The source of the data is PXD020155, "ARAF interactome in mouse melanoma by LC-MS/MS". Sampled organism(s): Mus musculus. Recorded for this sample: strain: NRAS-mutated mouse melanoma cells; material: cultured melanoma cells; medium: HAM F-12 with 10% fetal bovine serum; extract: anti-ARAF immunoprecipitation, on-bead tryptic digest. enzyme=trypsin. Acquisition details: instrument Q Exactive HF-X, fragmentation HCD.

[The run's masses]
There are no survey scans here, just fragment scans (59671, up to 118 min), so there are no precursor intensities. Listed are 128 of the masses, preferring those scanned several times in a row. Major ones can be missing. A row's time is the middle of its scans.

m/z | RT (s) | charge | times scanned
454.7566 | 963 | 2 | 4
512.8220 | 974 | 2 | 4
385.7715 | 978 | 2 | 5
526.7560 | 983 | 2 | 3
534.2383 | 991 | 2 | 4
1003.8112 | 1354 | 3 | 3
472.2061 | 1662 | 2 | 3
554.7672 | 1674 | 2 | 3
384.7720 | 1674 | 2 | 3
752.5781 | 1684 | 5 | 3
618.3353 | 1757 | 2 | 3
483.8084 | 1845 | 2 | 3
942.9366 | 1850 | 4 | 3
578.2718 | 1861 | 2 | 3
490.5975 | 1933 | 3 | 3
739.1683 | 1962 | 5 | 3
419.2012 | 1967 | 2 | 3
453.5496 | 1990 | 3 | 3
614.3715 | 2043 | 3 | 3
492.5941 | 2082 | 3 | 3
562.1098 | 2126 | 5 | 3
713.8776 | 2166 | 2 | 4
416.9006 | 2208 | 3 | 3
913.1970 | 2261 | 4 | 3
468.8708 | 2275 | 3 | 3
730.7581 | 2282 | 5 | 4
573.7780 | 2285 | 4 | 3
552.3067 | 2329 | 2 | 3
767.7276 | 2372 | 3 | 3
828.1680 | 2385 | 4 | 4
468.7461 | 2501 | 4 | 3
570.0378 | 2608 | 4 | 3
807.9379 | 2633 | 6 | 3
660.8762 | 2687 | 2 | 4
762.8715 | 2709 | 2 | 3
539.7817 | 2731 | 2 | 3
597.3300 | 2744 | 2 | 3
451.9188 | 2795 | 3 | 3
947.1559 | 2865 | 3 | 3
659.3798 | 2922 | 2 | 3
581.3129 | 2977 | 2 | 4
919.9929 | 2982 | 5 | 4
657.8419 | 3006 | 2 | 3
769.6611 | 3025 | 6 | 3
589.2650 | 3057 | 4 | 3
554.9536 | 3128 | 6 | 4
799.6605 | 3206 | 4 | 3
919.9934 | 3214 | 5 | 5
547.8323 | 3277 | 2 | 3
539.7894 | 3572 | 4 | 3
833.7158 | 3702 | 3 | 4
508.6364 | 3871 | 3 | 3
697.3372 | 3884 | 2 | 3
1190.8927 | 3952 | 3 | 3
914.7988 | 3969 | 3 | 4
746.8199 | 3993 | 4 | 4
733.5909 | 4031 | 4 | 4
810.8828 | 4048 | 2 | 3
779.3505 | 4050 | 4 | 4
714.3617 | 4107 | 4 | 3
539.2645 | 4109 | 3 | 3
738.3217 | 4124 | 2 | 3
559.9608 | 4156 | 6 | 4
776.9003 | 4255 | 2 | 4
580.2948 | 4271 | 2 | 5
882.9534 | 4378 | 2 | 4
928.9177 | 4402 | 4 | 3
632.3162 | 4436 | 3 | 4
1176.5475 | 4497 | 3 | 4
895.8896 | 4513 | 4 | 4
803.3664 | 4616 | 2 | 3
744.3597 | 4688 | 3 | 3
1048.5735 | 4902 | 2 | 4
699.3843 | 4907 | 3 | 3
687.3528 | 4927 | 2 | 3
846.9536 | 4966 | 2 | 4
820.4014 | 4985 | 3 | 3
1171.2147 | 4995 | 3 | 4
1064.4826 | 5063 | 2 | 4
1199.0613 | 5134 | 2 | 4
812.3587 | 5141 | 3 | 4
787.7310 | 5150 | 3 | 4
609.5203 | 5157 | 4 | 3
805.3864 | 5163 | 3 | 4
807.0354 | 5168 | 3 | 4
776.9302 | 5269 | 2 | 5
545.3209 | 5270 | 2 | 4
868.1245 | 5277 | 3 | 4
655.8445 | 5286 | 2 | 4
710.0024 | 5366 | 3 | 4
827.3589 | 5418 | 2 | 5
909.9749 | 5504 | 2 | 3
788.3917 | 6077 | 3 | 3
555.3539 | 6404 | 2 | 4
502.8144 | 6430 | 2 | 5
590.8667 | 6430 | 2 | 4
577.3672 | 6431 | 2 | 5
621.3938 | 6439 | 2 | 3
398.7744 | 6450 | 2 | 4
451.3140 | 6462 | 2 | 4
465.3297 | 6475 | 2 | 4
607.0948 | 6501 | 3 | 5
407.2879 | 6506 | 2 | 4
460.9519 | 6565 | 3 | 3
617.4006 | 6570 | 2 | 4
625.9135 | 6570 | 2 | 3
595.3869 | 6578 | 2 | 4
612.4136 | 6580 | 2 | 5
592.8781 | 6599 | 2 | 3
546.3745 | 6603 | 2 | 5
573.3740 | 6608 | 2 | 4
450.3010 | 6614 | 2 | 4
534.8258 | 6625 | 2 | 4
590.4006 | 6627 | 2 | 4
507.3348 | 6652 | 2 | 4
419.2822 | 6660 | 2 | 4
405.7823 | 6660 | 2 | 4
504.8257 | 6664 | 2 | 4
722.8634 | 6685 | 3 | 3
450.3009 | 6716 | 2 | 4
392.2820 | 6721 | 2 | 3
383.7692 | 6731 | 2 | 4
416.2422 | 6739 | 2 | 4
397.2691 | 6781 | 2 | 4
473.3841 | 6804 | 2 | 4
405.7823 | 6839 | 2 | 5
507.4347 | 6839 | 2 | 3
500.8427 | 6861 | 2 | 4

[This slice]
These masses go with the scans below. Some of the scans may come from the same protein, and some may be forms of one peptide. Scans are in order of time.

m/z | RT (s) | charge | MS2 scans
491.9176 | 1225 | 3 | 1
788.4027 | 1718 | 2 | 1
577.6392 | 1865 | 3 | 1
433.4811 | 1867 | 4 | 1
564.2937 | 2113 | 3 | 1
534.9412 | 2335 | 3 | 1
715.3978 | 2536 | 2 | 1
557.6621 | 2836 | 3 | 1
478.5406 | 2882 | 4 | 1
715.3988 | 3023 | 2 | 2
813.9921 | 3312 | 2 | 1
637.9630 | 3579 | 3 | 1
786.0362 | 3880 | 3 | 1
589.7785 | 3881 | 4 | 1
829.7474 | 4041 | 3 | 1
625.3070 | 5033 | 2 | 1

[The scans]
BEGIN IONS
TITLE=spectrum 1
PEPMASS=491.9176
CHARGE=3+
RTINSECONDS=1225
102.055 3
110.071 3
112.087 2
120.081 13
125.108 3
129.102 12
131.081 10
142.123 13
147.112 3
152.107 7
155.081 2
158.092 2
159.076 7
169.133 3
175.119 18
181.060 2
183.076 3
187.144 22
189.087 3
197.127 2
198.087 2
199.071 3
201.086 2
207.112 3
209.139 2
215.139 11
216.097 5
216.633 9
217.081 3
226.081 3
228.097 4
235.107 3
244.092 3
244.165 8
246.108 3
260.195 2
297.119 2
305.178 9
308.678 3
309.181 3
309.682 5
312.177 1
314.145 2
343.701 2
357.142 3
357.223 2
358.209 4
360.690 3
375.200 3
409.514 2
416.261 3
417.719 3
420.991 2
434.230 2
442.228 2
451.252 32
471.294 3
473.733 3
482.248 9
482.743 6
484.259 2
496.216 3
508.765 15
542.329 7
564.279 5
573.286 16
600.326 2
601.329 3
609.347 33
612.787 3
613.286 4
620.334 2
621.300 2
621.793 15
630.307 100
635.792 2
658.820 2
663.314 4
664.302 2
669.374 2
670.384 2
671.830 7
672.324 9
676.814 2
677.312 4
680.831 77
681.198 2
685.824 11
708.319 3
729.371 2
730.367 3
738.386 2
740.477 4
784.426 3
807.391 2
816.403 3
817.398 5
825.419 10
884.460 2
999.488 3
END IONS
Potential peptides:
1. LTNEDSQNRQLR	99%
From: Filamin A-interacting protein 1-like (Filip1l, Q6P6L0)
Peak identities: imm E at 102.055; imm R-NH3 at 112.087; y1-NH3 at 158.092; y1 at 175.119; a2 at 187.144; b2-H2O at 197.127; internal TN-H2O at 198.087; b2 at 215.139; internal TN at 216.097; internal NE-H2O at 226.081; internal NE at 244.092; y3 at 416.261; y7²⁺ at 451.252; y8²⁺ at 508.765; y9-H2O²⁺ at 564.279; y9²⁺ at 573.286; y10-H2O²⁺ at 621.300; y10-NH3²⁺ at 621.793; y10²⁺ at 630.307; y5-NH3 at 669.374; y11-H2O²⁺ at 671.830; y11-NH3²⁺ at 672.324; y11²⁺ at 680.831; y8-NH3 at 999.488

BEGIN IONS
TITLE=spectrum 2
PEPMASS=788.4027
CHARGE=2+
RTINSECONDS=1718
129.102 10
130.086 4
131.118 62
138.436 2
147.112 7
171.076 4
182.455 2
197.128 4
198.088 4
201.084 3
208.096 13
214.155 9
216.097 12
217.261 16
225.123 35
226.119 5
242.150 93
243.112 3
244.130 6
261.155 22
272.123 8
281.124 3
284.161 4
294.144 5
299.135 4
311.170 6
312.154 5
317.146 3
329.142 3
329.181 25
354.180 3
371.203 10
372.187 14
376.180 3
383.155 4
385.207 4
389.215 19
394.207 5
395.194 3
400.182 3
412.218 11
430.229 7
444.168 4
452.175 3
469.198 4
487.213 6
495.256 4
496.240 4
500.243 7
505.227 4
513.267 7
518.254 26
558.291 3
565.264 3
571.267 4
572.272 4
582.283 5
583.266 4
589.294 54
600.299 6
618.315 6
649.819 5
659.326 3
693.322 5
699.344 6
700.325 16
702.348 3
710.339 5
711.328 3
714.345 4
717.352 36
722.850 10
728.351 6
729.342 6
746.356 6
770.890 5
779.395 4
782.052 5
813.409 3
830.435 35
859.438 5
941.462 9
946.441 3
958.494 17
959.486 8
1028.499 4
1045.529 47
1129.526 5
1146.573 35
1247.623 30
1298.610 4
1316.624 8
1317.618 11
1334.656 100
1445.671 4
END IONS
Potential peptides:
1. LQSTTSQLQAEQNK	99%
From: Filamin A-interacting protein 1-like (Filip1l, Q6P6L0)
Peak identities: y1-H2O at 129.102; y1-NH3 at 130.086; y1 at 147.112; internal QS-H2O at 198.088; a2 at 214.155; internal QS at 216.097; b2-NH3 at 225.123; b2 at 242.150; y2-NH3 at 244.130; y2 at 261.155; internal QST-H2O at 299.135; b3-H2O at 311.170; b3-NH3 at 312.154; internal QST at 317.146; b3 at 329.181; y3-H2O at 371.203; y3-NH3 at 372.187; y3 at 389.215; b4-H2O at 412.218; b4 at 430.229; y4-H2O at 500.243; b5-H2O at 513.267; y4 at 518.254; y5-NH3 at 572.272; y5 at 589.294; b6-H2O at 600.299; y6-H2O at 699.344; y6-NH3 at 700.325; y6 at 717.352; y13-H2O²⁺ at 722.850; b7-H2O at 728.351; b7-NH3 at 729.342; p-H2O²⁺ at 779.395; y7-NH3 at 813.409; y7 at 830.435; y8-NH3 at 941.462; y8 at 958.494; y9-NH3 at 1028.499; y9 at 1045.529; y10 at 1146.573; y11 at 1247.623; b12-NH3 at 1298.610; y12-NH3 at 1317.618; y12 at 1334.656

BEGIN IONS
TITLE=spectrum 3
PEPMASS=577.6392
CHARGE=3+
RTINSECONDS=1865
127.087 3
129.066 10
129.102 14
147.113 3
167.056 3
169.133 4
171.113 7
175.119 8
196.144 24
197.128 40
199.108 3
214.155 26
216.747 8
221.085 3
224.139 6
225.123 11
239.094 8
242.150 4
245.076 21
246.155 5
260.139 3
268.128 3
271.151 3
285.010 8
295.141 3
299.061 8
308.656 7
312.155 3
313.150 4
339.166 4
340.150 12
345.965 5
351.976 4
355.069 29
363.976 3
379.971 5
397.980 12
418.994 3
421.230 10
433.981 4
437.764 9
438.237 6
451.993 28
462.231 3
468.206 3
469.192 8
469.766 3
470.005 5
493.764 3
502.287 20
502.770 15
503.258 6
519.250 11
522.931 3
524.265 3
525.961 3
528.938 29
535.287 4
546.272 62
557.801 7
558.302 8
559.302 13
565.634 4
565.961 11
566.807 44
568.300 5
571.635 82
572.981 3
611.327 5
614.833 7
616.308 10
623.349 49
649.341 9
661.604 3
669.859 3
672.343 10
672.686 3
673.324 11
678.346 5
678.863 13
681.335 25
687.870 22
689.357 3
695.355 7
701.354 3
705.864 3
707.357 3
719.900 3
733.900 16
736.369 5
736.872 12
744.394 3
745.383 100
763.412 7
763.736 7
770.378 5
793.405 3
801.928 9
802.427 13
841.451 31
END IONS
Potential peptides:
1. QIDELEETNRSLRK	99%
From: Filamin A-interacting protein 1-like (Filip1l, Q6P6L0)
Peak identities: y1-H2O at 129.102; y1 at 147.113; a2 at 214.155; b2-H2O at 224.139; b2-NH3 at 225.123; b2 at 242.150; internal DE at 245.076; internal NR at 271.151; b3-H2O at 339.166; b3-NH3 at 340.150; y7²⁺ at 437.764; b4-H2O at 468.206; b4-NH3 at 469.192; y8²⁺ at 502.287; y9-H2O²⁺ at 557.801; y9-H2O²⁺ iso1 at 558.302; y9²⁺ at 566.807; p-H2O³⁺ at 571.635; y10-NH3²⁺ at 614.833; y10²⁺ at 623.349; y11-H2O²⁺ at 678.863; y11²⁺ at 687.870; y12-NH3²⁺ at 736.872; y12²⁺ at 745.383; y13-NH3²⁺ at 793.405; y13²⁺ at 801.928; y13²⁺ iso1 at 802.427

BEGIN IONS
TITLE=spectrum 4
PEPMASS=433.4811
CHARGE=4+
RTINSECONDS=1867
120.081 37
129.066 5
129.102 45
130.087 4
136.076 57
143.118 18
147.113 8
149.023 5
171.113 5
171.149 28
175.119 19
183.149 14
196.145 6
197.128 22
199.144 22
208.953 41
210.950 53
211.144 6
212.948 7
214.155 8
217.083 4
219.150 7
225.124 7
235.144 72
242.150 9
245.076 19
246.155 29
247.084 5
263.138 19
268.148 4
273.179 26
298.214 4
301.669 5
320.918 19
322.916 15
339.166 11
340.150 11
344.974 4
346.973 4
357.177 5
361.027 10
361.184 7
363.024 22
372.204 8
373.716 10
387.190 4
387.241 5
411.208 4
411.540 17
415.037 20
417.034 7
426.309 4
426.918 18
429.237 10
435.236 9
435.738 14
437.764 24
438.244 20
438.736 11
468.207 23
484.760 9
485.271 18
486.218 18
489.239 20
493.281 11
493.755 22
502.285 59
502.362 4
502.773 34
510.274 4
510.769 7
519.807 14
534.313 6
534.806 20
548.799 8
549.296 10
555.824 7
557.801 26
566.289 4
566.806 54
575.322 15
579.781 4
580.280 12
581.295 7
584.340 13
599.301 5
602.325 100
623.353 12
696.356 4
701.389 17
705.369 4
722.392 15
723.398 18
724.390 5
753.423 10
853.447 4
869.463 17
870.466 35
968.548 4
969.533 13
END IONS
Same neutral mass as scan 3, in a different charge state and at about the same time. Shared peaks include scan 3's b2, y1, y7²⁺, y8²⁺, y9²⁺ and y10²⁺.
Potential peptides:
1. QIDELEETNRSLRK	99%
From: Filamin A-interacting protein 1-like (Filip1l, Q6P6L0)
Peak identities: y1-H2O at 129.102; y1-NH3 at 130.087; y1 at 147.113; a2 at 214.155; b2-NH3 at 225.124; b2 at 242.150; b3-H2O at 339.166; b3-NH3 at 340.150; b3 at 357.177; y6²⁺ at 387.241; y7²⁺ at 437.764; b4-H2O at 468.207; b4 at 486.218; y8-H2O²⁺ at 493.281; y8²⁺ at 502.285; y9-H2O²⁺ at 557.801; y9²⁺ at 566.806; b5-H2O at 581.295; b5 at 599.301; y10²⁺ at 623.353
Looks chimeric with: YVLQDAR (2+, m/z 432.73): y1 at 175.119; y2 at 246.155; b2 at 263.138; y3 at 361.184; y4 at 489.239; y5 at 602.325; y6 at 701.389

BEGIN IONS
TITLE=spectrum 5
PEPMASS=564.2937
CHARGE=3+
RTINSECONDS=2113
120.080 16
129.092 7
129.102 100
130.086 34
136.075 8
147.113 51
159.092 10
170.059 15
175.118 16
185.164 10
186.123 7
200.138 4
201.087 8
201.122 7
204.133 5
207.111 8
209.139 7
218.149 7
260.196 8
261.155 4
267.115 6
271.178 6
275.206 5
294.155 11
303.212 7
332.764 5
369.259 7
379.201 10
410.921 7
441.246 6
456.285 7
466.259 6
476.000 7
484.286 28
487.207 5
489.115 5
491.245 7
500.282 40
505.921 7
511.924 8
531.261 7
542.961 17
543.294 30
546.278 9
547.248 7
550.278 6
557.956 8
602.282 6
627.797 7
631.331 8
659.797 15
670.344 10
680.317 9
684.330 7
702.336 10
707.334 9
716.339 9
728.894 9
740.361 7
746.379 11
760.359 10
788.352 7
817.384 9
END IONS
Potential peptides:
1. RVLDM(ox)EGKDEELIK	99%
From: Filamin A-interacting protein 1-like (Filip1l, Q6P6L0)
Peak identities: b2-NH3²⁺ at 120.080; y1-H2O at 129.102; y1-NH3 at 130.086; y1 at 147.113; y2 at 260.196; b3 at 369.259; y8²⁺ at 466.259; b4 at 484.286; p-CH4SO³⁺ at 542.961; p-CH4SO³⁺ iso1 at 543.294; b11²⁺ at 659.797; b12-H2O²⁺ at 707.334; b12²⁺ at 716.339; b6 at 760.359; b7 at 817.384

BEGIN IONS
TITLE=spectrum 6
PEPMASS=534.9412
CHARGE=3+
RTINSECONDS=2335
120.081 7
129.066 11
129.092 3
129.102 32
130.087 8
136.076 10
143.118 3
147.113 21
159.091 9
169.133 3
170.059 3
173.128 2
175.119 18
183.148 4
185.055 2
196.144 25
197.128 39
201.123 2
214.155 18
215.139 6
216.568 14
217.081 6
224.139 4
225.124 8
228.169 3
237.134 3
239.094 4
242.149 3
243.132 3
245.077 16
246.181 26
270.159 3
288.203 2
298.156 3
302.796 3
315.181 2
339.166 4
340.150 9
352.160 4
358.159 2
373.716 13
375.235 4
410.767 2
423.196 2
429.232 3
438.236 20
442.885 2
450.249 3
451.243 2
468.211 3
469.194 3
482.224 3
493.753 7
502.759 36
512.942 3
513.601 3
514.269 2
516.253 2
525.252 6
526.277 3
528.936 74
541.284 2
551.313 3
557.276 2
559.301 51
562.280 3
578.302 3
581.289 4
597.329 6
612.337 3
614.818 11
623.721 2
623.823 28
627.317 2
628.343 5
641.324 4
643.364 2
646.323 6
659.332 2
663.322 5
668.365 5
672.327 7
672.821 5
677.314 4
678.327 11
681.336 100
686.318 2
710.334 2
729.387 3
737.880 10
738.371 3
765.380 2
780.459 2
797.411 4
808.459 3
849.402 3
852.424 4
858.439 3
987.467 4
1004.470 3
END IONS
Against scan 4, the neutral mass is about 128.09 Da lighter. Recurring here: scan 4's b2. Shifted by that mass, divided by the ion's charge: that scan's y7²⁺ to 373.716 (y6²⁺ here), y8²⁺ to 438.236 (y7²⁺ here), y9²⁺ to 502.759 (y8²⁺ here), y10²⁺ to 559.301 (y9²⁺ here).
Potential peptides:
1. QIDELEETNRSLR	99%
From: Filamin A-interacting protein 1-like (Filip1l, Q6P6L0)
Peak identities: internal SL-CO at 173.128; y1 at 175.119; internal SL at 201.123; a2 at 214.155; internal EL-CO at 215.139; internal DE-CO at 217.081; b2-H2O at 224.139; b2-NH3 at 225.124; b2 at 242.149; internal EL at 243.132; internal DE at 245.077; y2 at 288.203; b3-H2O at 339.166; b3-NH3 at 340.150; internal IDE at 358.159; y6²⁺ at 373.716; y3 at 375.235; y7-H2O²⁺ at 429.232; y7²⁺ at 438.236; b4-H2O at 468.211; b4-NH3 at 469.194; y8-H2O²⁺ at 493.753; y8²⁺ at 502.759; p-H2O³⁺ at 528.936; y9²⁺ at 559.301; b5-H2O at 581.289; y10-H2O²⁺ at 614.818; y10²⁺ at 623.823; y11-H2O²⁺ at 672.327; y11-NH3²⁺ at 672.821; y11²⁺ at 681.336; b6-H2O at 710.334; y12²⁺ at 737.880; y7-NH3 at 858.439

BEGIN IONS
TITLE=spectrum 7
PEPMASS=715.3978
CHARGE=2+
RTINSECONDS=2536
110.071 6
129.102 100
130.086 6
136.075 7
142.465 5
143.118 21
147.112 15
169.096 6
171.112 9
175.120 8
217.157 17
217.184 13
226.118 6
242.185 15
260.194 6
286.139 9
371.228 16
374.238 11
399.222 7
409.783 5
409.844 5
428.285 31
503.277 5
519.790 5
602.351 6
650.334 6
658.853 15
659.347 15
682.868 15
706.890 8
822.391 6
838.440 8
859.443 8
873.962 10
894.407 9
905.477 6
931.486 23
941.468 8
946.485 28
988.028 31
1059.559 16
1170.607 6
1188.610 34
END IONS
Potential peptides:
1. IKELSQEVENLK	99%
From: Filamin A-interacting protein 1-like (Filip1l, Q6P6L0)
Peak identities: y1-H2O at 129.102; y1-NH3 at 130.086; y1 at 147.112; b2 at 242.185; y2 at 260.194; b3 at 371.228; y3 at 374.238; y4 at 503.277; y5 at 602.351; y11-NH3²⁺ at 650.334; y11²⁺ at 658.853; p-NH3²⁺ at 706.890; y7 at 859.443; y8 at 946.485; y9 at 1059.559; b10 at 1170.607; y10 at 1188.610

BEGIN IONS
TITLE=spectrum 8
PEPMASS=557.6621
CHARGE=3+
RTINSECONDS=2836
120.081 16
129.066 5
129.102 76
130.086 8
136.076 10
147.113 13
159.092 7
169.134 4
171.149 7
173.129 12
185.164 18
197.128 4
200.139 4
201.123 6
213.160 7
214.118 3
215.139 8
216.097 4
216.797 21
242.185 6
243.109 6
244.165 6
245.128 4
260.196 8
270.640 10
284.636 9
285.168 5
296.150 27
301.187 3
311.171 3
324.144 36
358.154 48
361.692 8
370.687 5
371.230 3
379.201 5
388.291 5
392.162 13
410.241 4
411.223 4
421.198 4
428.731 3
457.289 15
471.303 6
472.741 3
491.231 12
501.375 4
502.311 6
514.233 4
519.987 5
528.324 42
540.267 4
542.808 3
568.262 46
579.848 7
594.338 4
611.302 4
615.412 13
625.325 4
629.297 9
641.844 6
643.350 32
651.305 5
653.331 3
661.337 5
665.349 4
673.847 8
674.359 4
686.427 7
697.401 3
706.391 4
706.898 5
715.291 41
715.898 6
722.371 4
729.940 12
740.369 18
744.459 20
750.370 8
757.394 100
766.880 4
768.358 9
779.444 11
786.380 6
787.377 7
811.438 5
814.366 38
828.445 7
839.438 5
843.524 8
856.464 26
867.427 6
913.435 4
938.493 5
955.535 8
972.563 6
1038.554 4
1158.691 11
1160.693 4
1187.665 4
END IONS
Relative to scan 7, this peptide measures about 241.18 Da heavier. Shared peaks include scan 7's b2, b3, y1 and y2. Shifted by that mass, divided by the ion's charge: that scan's y3 to 615.412 (y5 here), y4 to 744.459 (y6 here), y5 to 843.524 (y7 here), y8 to 1187.665 (y10 here), y11²⁺ to 779.444 (y13²⁺ here).
Potential peptides:
1. IKELSQEVENLKLK	90%
From: Filamin A-interacting protein 1-like (Filip1l, Q6P6L0)
Peak identities: y1-H2O at 129.102; y1-NH3 at 130.086; y1 at 147.113; b2 at 242.185; y2 at 260.196; b3 at 371.230; y3 at 388.291; y4 at 501.375; y10²⁺ at 594.338; y5 at 615.412; b12-H2O²⁺ at 697.401; b12²⁺ at 706.391; y12-NH3²⁺ at 706.898; y6 at 744.459; y13²⁺ at 779.444; b7 at 828.445; y7 at 843.524; y8-NH3 at 955.535; y8 at 972.563; b9-H2O at 1038.554; y10 at 1187.665
Looks chimeric with: HWPFM(ox)VVNDAGRPK (3+, m/z 557.28): y2 at 244.165; b2 at 324.144; b3 at 421.198; y4 at 457.289; y5 at 528.324; b4 at 568.262; y6 at 643.350; y7 at 757.394; b6 at 814.366; y8 at 856.464; b7 at 913.435

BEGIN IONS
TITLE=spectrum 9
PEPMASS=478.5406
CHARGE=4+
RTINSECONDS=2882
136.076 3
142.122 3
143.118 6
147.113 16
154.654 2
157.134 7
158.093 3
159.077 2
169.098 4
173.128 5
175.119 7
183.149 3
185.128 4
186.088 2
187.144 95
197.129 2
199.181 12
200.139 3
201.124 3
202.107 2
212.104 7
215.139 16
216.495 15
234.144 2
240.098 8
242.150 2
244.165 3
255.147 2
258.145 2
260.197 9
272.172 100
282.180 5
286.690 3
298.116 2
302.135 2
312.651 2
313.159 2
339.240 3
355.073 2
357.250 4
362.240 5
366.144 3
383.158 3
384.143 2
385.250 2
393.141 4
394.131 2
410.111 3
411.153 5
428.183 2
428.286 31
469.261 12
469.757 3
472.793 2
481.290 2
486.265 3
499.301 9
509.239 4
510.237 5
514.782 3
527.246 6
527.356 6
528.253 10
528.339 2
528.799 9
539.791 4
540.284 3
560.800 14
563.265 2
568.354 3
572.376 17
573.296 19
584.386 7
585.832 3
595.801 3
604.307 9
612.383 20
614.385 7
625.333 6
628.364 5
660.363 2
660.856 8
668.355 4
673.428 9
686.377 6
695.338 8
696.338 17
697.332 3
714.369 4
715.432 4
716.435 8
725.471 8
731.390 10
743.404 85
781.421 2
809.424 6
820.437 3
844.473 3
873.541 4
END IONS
Potential peptides:
1. QRITILQNASITPIKSK	90%
From: Filamin A-interacting protein 1-like (Filip1l, Q6P6L0)
Peak identities: y1 at 147.113; y2 at 234.144; y5²⁺ at 286.690; y3 at 362.240; y7-NH3²⁺ at 385.250; y9²⁺ at 472.793; b4-H2O at 481.290; b4 at 499.301; y5 at 572.376; a5 at 584.386; b5 at 612.383; y6 at 673.428; b6 at 725.471; y8 at 873.541
Looks chimeric with: TIGISVDPR (2+, m/z 479.27): y1 at 175.119; b2 at 215.139; y2 at 272.172; y4 at 486.265; y5 at 573.296; b7 at 686.377; y7 at 743.404

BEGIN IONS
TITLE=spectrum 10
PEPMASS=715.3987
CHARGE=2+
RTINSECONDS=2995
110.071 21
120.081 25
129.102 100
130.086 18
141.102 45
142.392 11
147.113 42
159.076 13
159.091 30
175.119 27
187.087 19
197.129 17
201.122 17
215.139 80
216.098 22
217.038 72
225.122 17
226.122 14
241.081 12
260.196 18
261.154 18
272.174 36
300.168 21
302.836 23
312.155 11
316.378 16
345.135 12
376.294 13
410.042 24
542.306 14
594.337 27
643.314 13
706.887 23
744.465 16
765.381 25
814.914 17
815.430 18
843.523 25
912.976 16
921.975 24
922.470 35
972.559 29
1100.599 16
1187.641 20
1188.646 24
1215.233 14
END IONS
Against scan 8, this peptide measures about 241.18 Da lighter. The peaks in common include that scan's y1, y2, y6, y7, y8, y10 and y10²⁺.
Potential peptides:
1. ELSQEVENLKLK	99%
From: Filamin A-interacting protein 1-like (Filip1l, Q6P6L0)
Peak identities: y1-H2O at 129.102; y1-NH3 at 130.086; y1 at 147.113; a2 at 215.139; b2-H2O at 225.122; y2 at 260.196; b3-H2O at 312.155; y9-NH3²⁺ at 542.306; y10²⁺ at 594.337; p-NH3²⁺ at 706.887; y6 at 744.465; y7 at 843.523; y8 at 972.559; y10 at 1187.641; y10 iso1 at 1188.646

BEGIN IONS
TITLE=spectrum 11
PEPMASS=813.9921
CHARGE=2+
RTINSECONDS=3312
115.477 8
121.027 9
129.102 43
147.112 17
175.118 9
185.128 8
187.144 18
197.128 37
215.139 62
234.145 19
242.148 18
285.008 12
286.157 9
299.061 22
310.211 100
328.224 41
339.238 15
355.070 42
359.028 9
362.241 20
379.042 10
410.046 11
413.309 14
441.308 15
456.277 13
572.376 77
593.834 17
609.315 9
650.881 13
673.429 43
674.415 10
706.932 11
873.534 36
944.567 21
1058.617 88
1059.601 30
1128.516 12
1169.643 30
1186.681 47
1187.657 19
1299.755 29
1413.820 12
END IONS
Compared with scan 9, this peptide measures about 284.16 Da lighter. Recurring here: that scan's y1, y2, y3, y5, y6 and y8. Shifted by that mass: that scan's b4 to 215.139 (b2 here), b5 to 328.224 (b3 here), b6 to 441.308 (b4 here).
Potential peptides:
1. ITILQNASITPIKSK	99%
From: Filamin A-interacting protein 1-like (Filip1l, Q6P6L0)
Peak identities: y1-H2O at 129.102; y1 at 147.112; a2 at 187.144; b2-H2O at 197.128; b2 at 215.139; y2 at 234.145; internal LQ at 242.148; b3-H2O at 310.211; b3 at 328.224; internal PIK at 339.238; y3 at 362.241; a4 at 413.309; b4 at 441.308; y5 at 572.376; y11²⁺ at 593.834; y6 at 673.429; y13²⁺ at 706.932; y8 at 873.534; y9 at 944.567; y10 at 1058.617; y11-NH3 at 1169.643; y11 at 1186.681; y12 at 1299.755

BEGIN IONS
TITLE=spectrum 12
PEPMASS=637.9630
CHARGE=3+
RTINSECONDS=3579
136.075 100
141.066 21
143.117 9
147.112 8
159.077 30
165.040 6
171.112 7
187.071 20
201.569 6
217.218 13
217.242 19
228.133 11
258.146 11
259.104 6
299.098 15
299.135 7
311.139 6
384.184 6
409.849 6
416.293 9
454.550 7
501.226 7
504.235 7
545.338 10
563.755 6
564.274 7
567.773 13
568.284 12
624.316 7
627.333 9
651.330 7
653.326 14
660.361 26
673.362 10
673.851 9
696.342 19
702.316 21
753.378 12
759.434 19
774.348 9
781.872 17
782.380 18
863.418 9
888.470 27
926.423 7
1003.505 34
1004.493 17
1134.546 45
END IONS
Potential peptides:
1. GEYGNSGIMDEVDELRK	99%
From: Filamin A-interacting protein 1-like (Filip1l, Q6P6L0)
Peak identities: imm Y at 136.075; internal GI-CO at 143.117; y1 at 147.112; a2 at 159.077; internal GI at 171.112; b2 at 187.071; internal SGI at 258.146; internal GNS at 259.104; y3 at 416.293; y4 at 545.338; y9²⁺ at 567.773; y10²⁺ at 624.316; y5 at 660.361; y12²⁺ at 696.342; y13²⁺ at 753.378; y6 at 759.434; y14²⁺ at 781.872; y14²⁺ iso1 at 782.380; y15²⁺ at 863.418; y7 at 888.470; y8 at 1003.505; y9 at 1134.546

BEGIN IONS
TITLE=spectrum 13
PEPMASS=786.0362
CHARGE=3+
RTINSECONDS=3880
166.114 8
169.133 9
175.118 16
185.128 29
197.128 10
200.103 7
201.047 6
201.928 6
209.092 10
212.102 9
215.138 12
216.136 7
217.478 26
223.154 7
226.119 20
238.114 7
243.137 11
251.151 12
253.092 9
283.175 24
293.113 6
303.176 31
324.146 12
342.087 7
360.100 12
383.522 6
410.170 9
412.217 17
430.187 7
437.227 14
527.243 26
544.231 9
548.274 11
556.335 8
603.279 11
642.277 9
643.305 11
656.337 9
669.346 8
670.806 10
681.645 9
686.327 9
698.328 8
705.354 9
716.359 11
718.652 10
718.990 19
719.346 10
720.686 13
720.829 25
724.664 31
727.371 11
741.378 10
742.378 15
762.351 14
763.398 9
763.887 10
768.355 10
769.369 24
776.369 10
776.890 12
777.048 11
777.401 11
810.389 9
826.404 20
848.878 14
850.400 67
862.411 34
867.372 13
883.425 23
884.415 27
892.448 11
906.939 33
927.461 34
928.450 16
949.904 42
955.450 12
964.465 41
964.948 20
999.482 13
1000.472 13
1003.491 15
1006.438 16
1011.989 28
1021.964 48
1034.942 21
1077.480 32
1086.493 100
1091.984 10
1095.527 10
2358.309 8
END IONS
Potential peptides:
1. AIEDDLMKTEDEYETLERR	99%
From: Filamin A-interacting protein 1-like (Filip1l, Q6P6L0)
Peak identities: y2²⁺ at 166.114; y1 at 175.118; b2 at 185.128; internal EDD at 360.100; b5 at 544.231; y8²⁺ at 548.274; y16³⁺ at 681.645; y11²⁺ at 720.829; y17³⁺ at 724.664; y12-NH3²⁺ at 776.369; y13²⁺ at 850.400; y14²⁺ at 906.939; y15-H2O²⁺ at 955.450; y15²⁺ at 964.465; b9-H2O at 999.482; b9-NH3 at 1000.472; y16²⁺ at 1021.964; y17-H2O²⁺ at 1077.480; y17²⁺ at 1086.493; y8 at 1095.527

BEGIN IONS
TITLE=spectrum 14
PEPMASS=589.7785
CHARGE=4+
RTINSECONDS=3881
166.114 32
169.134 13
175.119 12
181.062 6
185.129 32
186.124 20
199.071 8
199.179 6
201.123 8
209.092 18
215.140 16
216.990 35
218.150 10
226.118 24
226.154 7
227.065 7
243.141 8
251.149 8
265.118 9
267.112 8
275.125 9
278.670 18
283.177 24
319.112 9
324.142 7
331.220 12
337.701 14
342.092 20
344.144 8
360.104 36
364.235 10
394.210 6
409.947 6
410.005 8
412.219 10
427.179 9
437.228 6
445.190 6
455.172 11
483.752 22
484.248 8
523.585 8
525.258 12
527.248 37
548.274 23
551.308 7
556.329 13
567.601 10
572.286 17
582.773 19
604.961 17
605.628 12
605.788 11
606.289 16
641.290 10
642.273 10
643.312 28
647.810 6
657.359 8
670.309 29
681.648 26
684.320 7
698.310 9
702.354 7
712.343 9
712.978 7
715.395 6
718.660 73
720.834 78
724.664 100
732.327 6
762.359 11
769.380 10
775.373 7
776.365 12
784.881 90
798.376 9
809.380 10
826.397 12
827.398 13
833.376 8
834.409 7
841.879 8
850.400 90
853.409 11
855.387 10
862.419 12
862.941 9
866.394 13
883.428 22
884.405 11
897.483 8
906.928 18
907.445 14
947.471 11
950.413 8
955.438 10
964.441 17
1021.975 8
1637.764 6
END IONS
The same neutral mass as scan 13, in a different charge state and at about the same time. Shared peaks include scan 13's y1, y2²⁺, y8²⁺, y11²⁺, y13²⁺, y16²⁺, y16³⁺ and y17³⁺.
Potential peptides:
1. AIEDDLMKTEDEYETLERR	99%
From: Filamin A-interacting protein 1-like (Filip1l, Q6P6L0)
Peak identities: y2²⁺ at 166.114; y1 at 175.119; b2 at 185.129; internal TL at 215.140; y2 at 331.220; y5²⁺ at 337.701; internal EDD-H2O at 342.092; internal DDL at 344.144; internal EDD at 360.104; y7²⁺ at 483.752; y12³⁺ at 523.585; y8²⁺ at 548.274; y14³⁺ at 604.961; y9²⁺ at 605.788; y9²⁺ iso1 at 606.289; y15³⁺ at 643.312; y5-NH3 at 657.359; y10²⁺ at 670.309; y16³⁺ at 681.648; y11²⁺ at 720.834; y17³⁺ at 724.664; y18³⁺ at 762.359; y12-NH3²⁺ at 776.365; y12²⁺ at 784.881; y13-NH3²⁺ at 841.879; y13²⁺ at 850.400; y16²⁺ at 1021.975

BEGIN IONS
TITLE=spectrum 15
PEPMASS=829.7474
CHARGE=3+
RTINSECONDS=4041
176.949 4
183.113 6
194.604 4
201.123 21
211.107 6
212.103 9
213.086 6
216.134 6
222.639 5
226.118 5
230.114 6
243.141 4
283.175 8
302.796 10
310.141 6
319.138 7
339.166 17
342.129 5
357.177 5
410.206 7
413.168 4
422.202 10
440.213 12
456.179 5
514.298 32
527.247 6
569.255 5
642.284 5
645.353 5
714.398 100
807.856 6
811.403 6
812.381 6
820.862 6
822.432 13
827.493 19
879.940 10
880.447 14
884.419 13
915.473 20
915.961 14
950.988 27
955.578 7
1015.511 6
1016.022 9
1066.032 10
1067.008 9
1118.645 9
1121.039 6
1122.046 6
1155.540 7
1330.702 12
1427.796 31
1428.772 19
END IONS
Potential peptides:
1. EVQTEAADSEPPDYKSLIPLER	99%
From: Filamin A-interacting protein 1-like (Filip1l, Q6P6L0)
Peak identities: a2 at 201.123; b2-H2O at 211.107; internal QT-H2O at 212.103; internal PD at 213.086; internal KS at 216.134; internal QT at 230.114; internal PPD at 310.141; b3-H2O at 339.166; b3 at 357.177; b4-H2O at 440.213; y4 at 514.298; b5-H2O at 569.255; y12²⁺ at 714.398; y14²⁺ at 822.432; y7 at 827.493; y15²⁺ at 879.940; y15²⁺ iso1 at 880.447; y16²⁺ at 915.473; y17²⁺ at 950.988; y8 at 955.578; y18²⁺ at 1015.511; y19²⁺ at 1066.032; y9 at 1118.645; y20-H2O²⁺ at 1121.039; y12 at 1427.796

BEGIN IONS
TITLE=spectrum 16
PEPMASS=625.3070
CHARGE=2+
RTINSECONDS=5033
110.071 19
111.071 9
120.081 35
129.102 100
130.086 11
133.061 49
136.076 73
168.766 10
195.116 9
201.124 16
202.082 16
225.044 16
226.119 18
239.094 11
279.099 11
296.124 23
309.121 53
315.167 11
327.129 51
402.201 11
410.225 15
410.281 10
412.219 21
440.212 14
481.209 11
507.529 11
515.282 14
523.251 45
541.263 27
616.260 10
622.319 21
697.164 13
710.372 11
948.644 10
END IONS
Potential peptides:
1. (pyro)-QSQITVSNIYN	99%
From: Filamin A-interacting protein 1-like (Filip1l, Q6P6L0)
Peak identities: y1 at 133.061; imm Y at 136.076; internal TV at 201.124; internal SN at 202.082; y2-NH3 at 279.099; y2 at 296.124; b3-H2O at 309.121; internal SNI at 315.167; b3 at 327.129; internal TVSN at 402.201; a4 at 412.219; b4 at 440.212; y4 at 523.251; b5 at 541.263; b6-H2O at 622.319

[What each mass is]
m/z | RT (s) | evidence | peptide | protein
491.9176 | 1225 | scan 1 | LTNEDSQNRQLR | Filip1l
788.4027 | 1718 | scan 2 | LQSTTSQLQAEQNK | Filip1l
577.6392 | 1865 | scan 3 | QIDELEETNRSLRK | Filip1l
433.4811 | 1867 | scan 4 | QIDELEETNRSLRK | Filip1l
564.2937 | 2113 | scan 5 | RVLDM(ox)EGKDEELIK | Filip1l
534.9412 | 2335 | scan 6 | QIDELEETNRSLR | Filip1l
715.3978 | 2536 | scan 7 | IKELSQEVENLK | Filip1l
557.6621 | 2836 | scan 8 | IKELSQEVENLKLK | Filip1l
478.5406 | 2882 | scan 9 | QRITILQNASITPIKSK | Filip1l
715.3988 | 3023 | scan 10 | ELSQEVENLKLK | Filip1l
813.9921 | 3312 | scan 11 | ITILQNASITPIKSK | Filip1l
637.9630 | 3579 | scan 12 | GEYGNSGIMDEVDELRK | Filip1l
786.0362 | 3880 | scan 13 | AIEDDLMKTEDEYETLERR | Filip1l
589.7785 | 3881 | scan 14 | AIEDDLMKTEDEYETLERR | Filip1l
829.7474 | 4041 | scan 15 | EVQTEAADSEPPDYKSLIPLER | Filip1l
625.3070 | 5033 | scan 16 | (pyro)-QSQITVSNIYN | Filip1l

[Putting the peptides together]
- Scans 1, 2, 3, 4, 5, 6, 7, 8, 9, 10, 11, 12, 13, 14, 15 and 16: 14 peptides of Filamin A-interacting protein 1-like (Filip1l, Q6P6L0). These scans cover residues 311-322, 331-344, 359-389, 516-529, 623-636, 642-660, 797-818, 942-958 and 1121-1131 of its 1131 residues.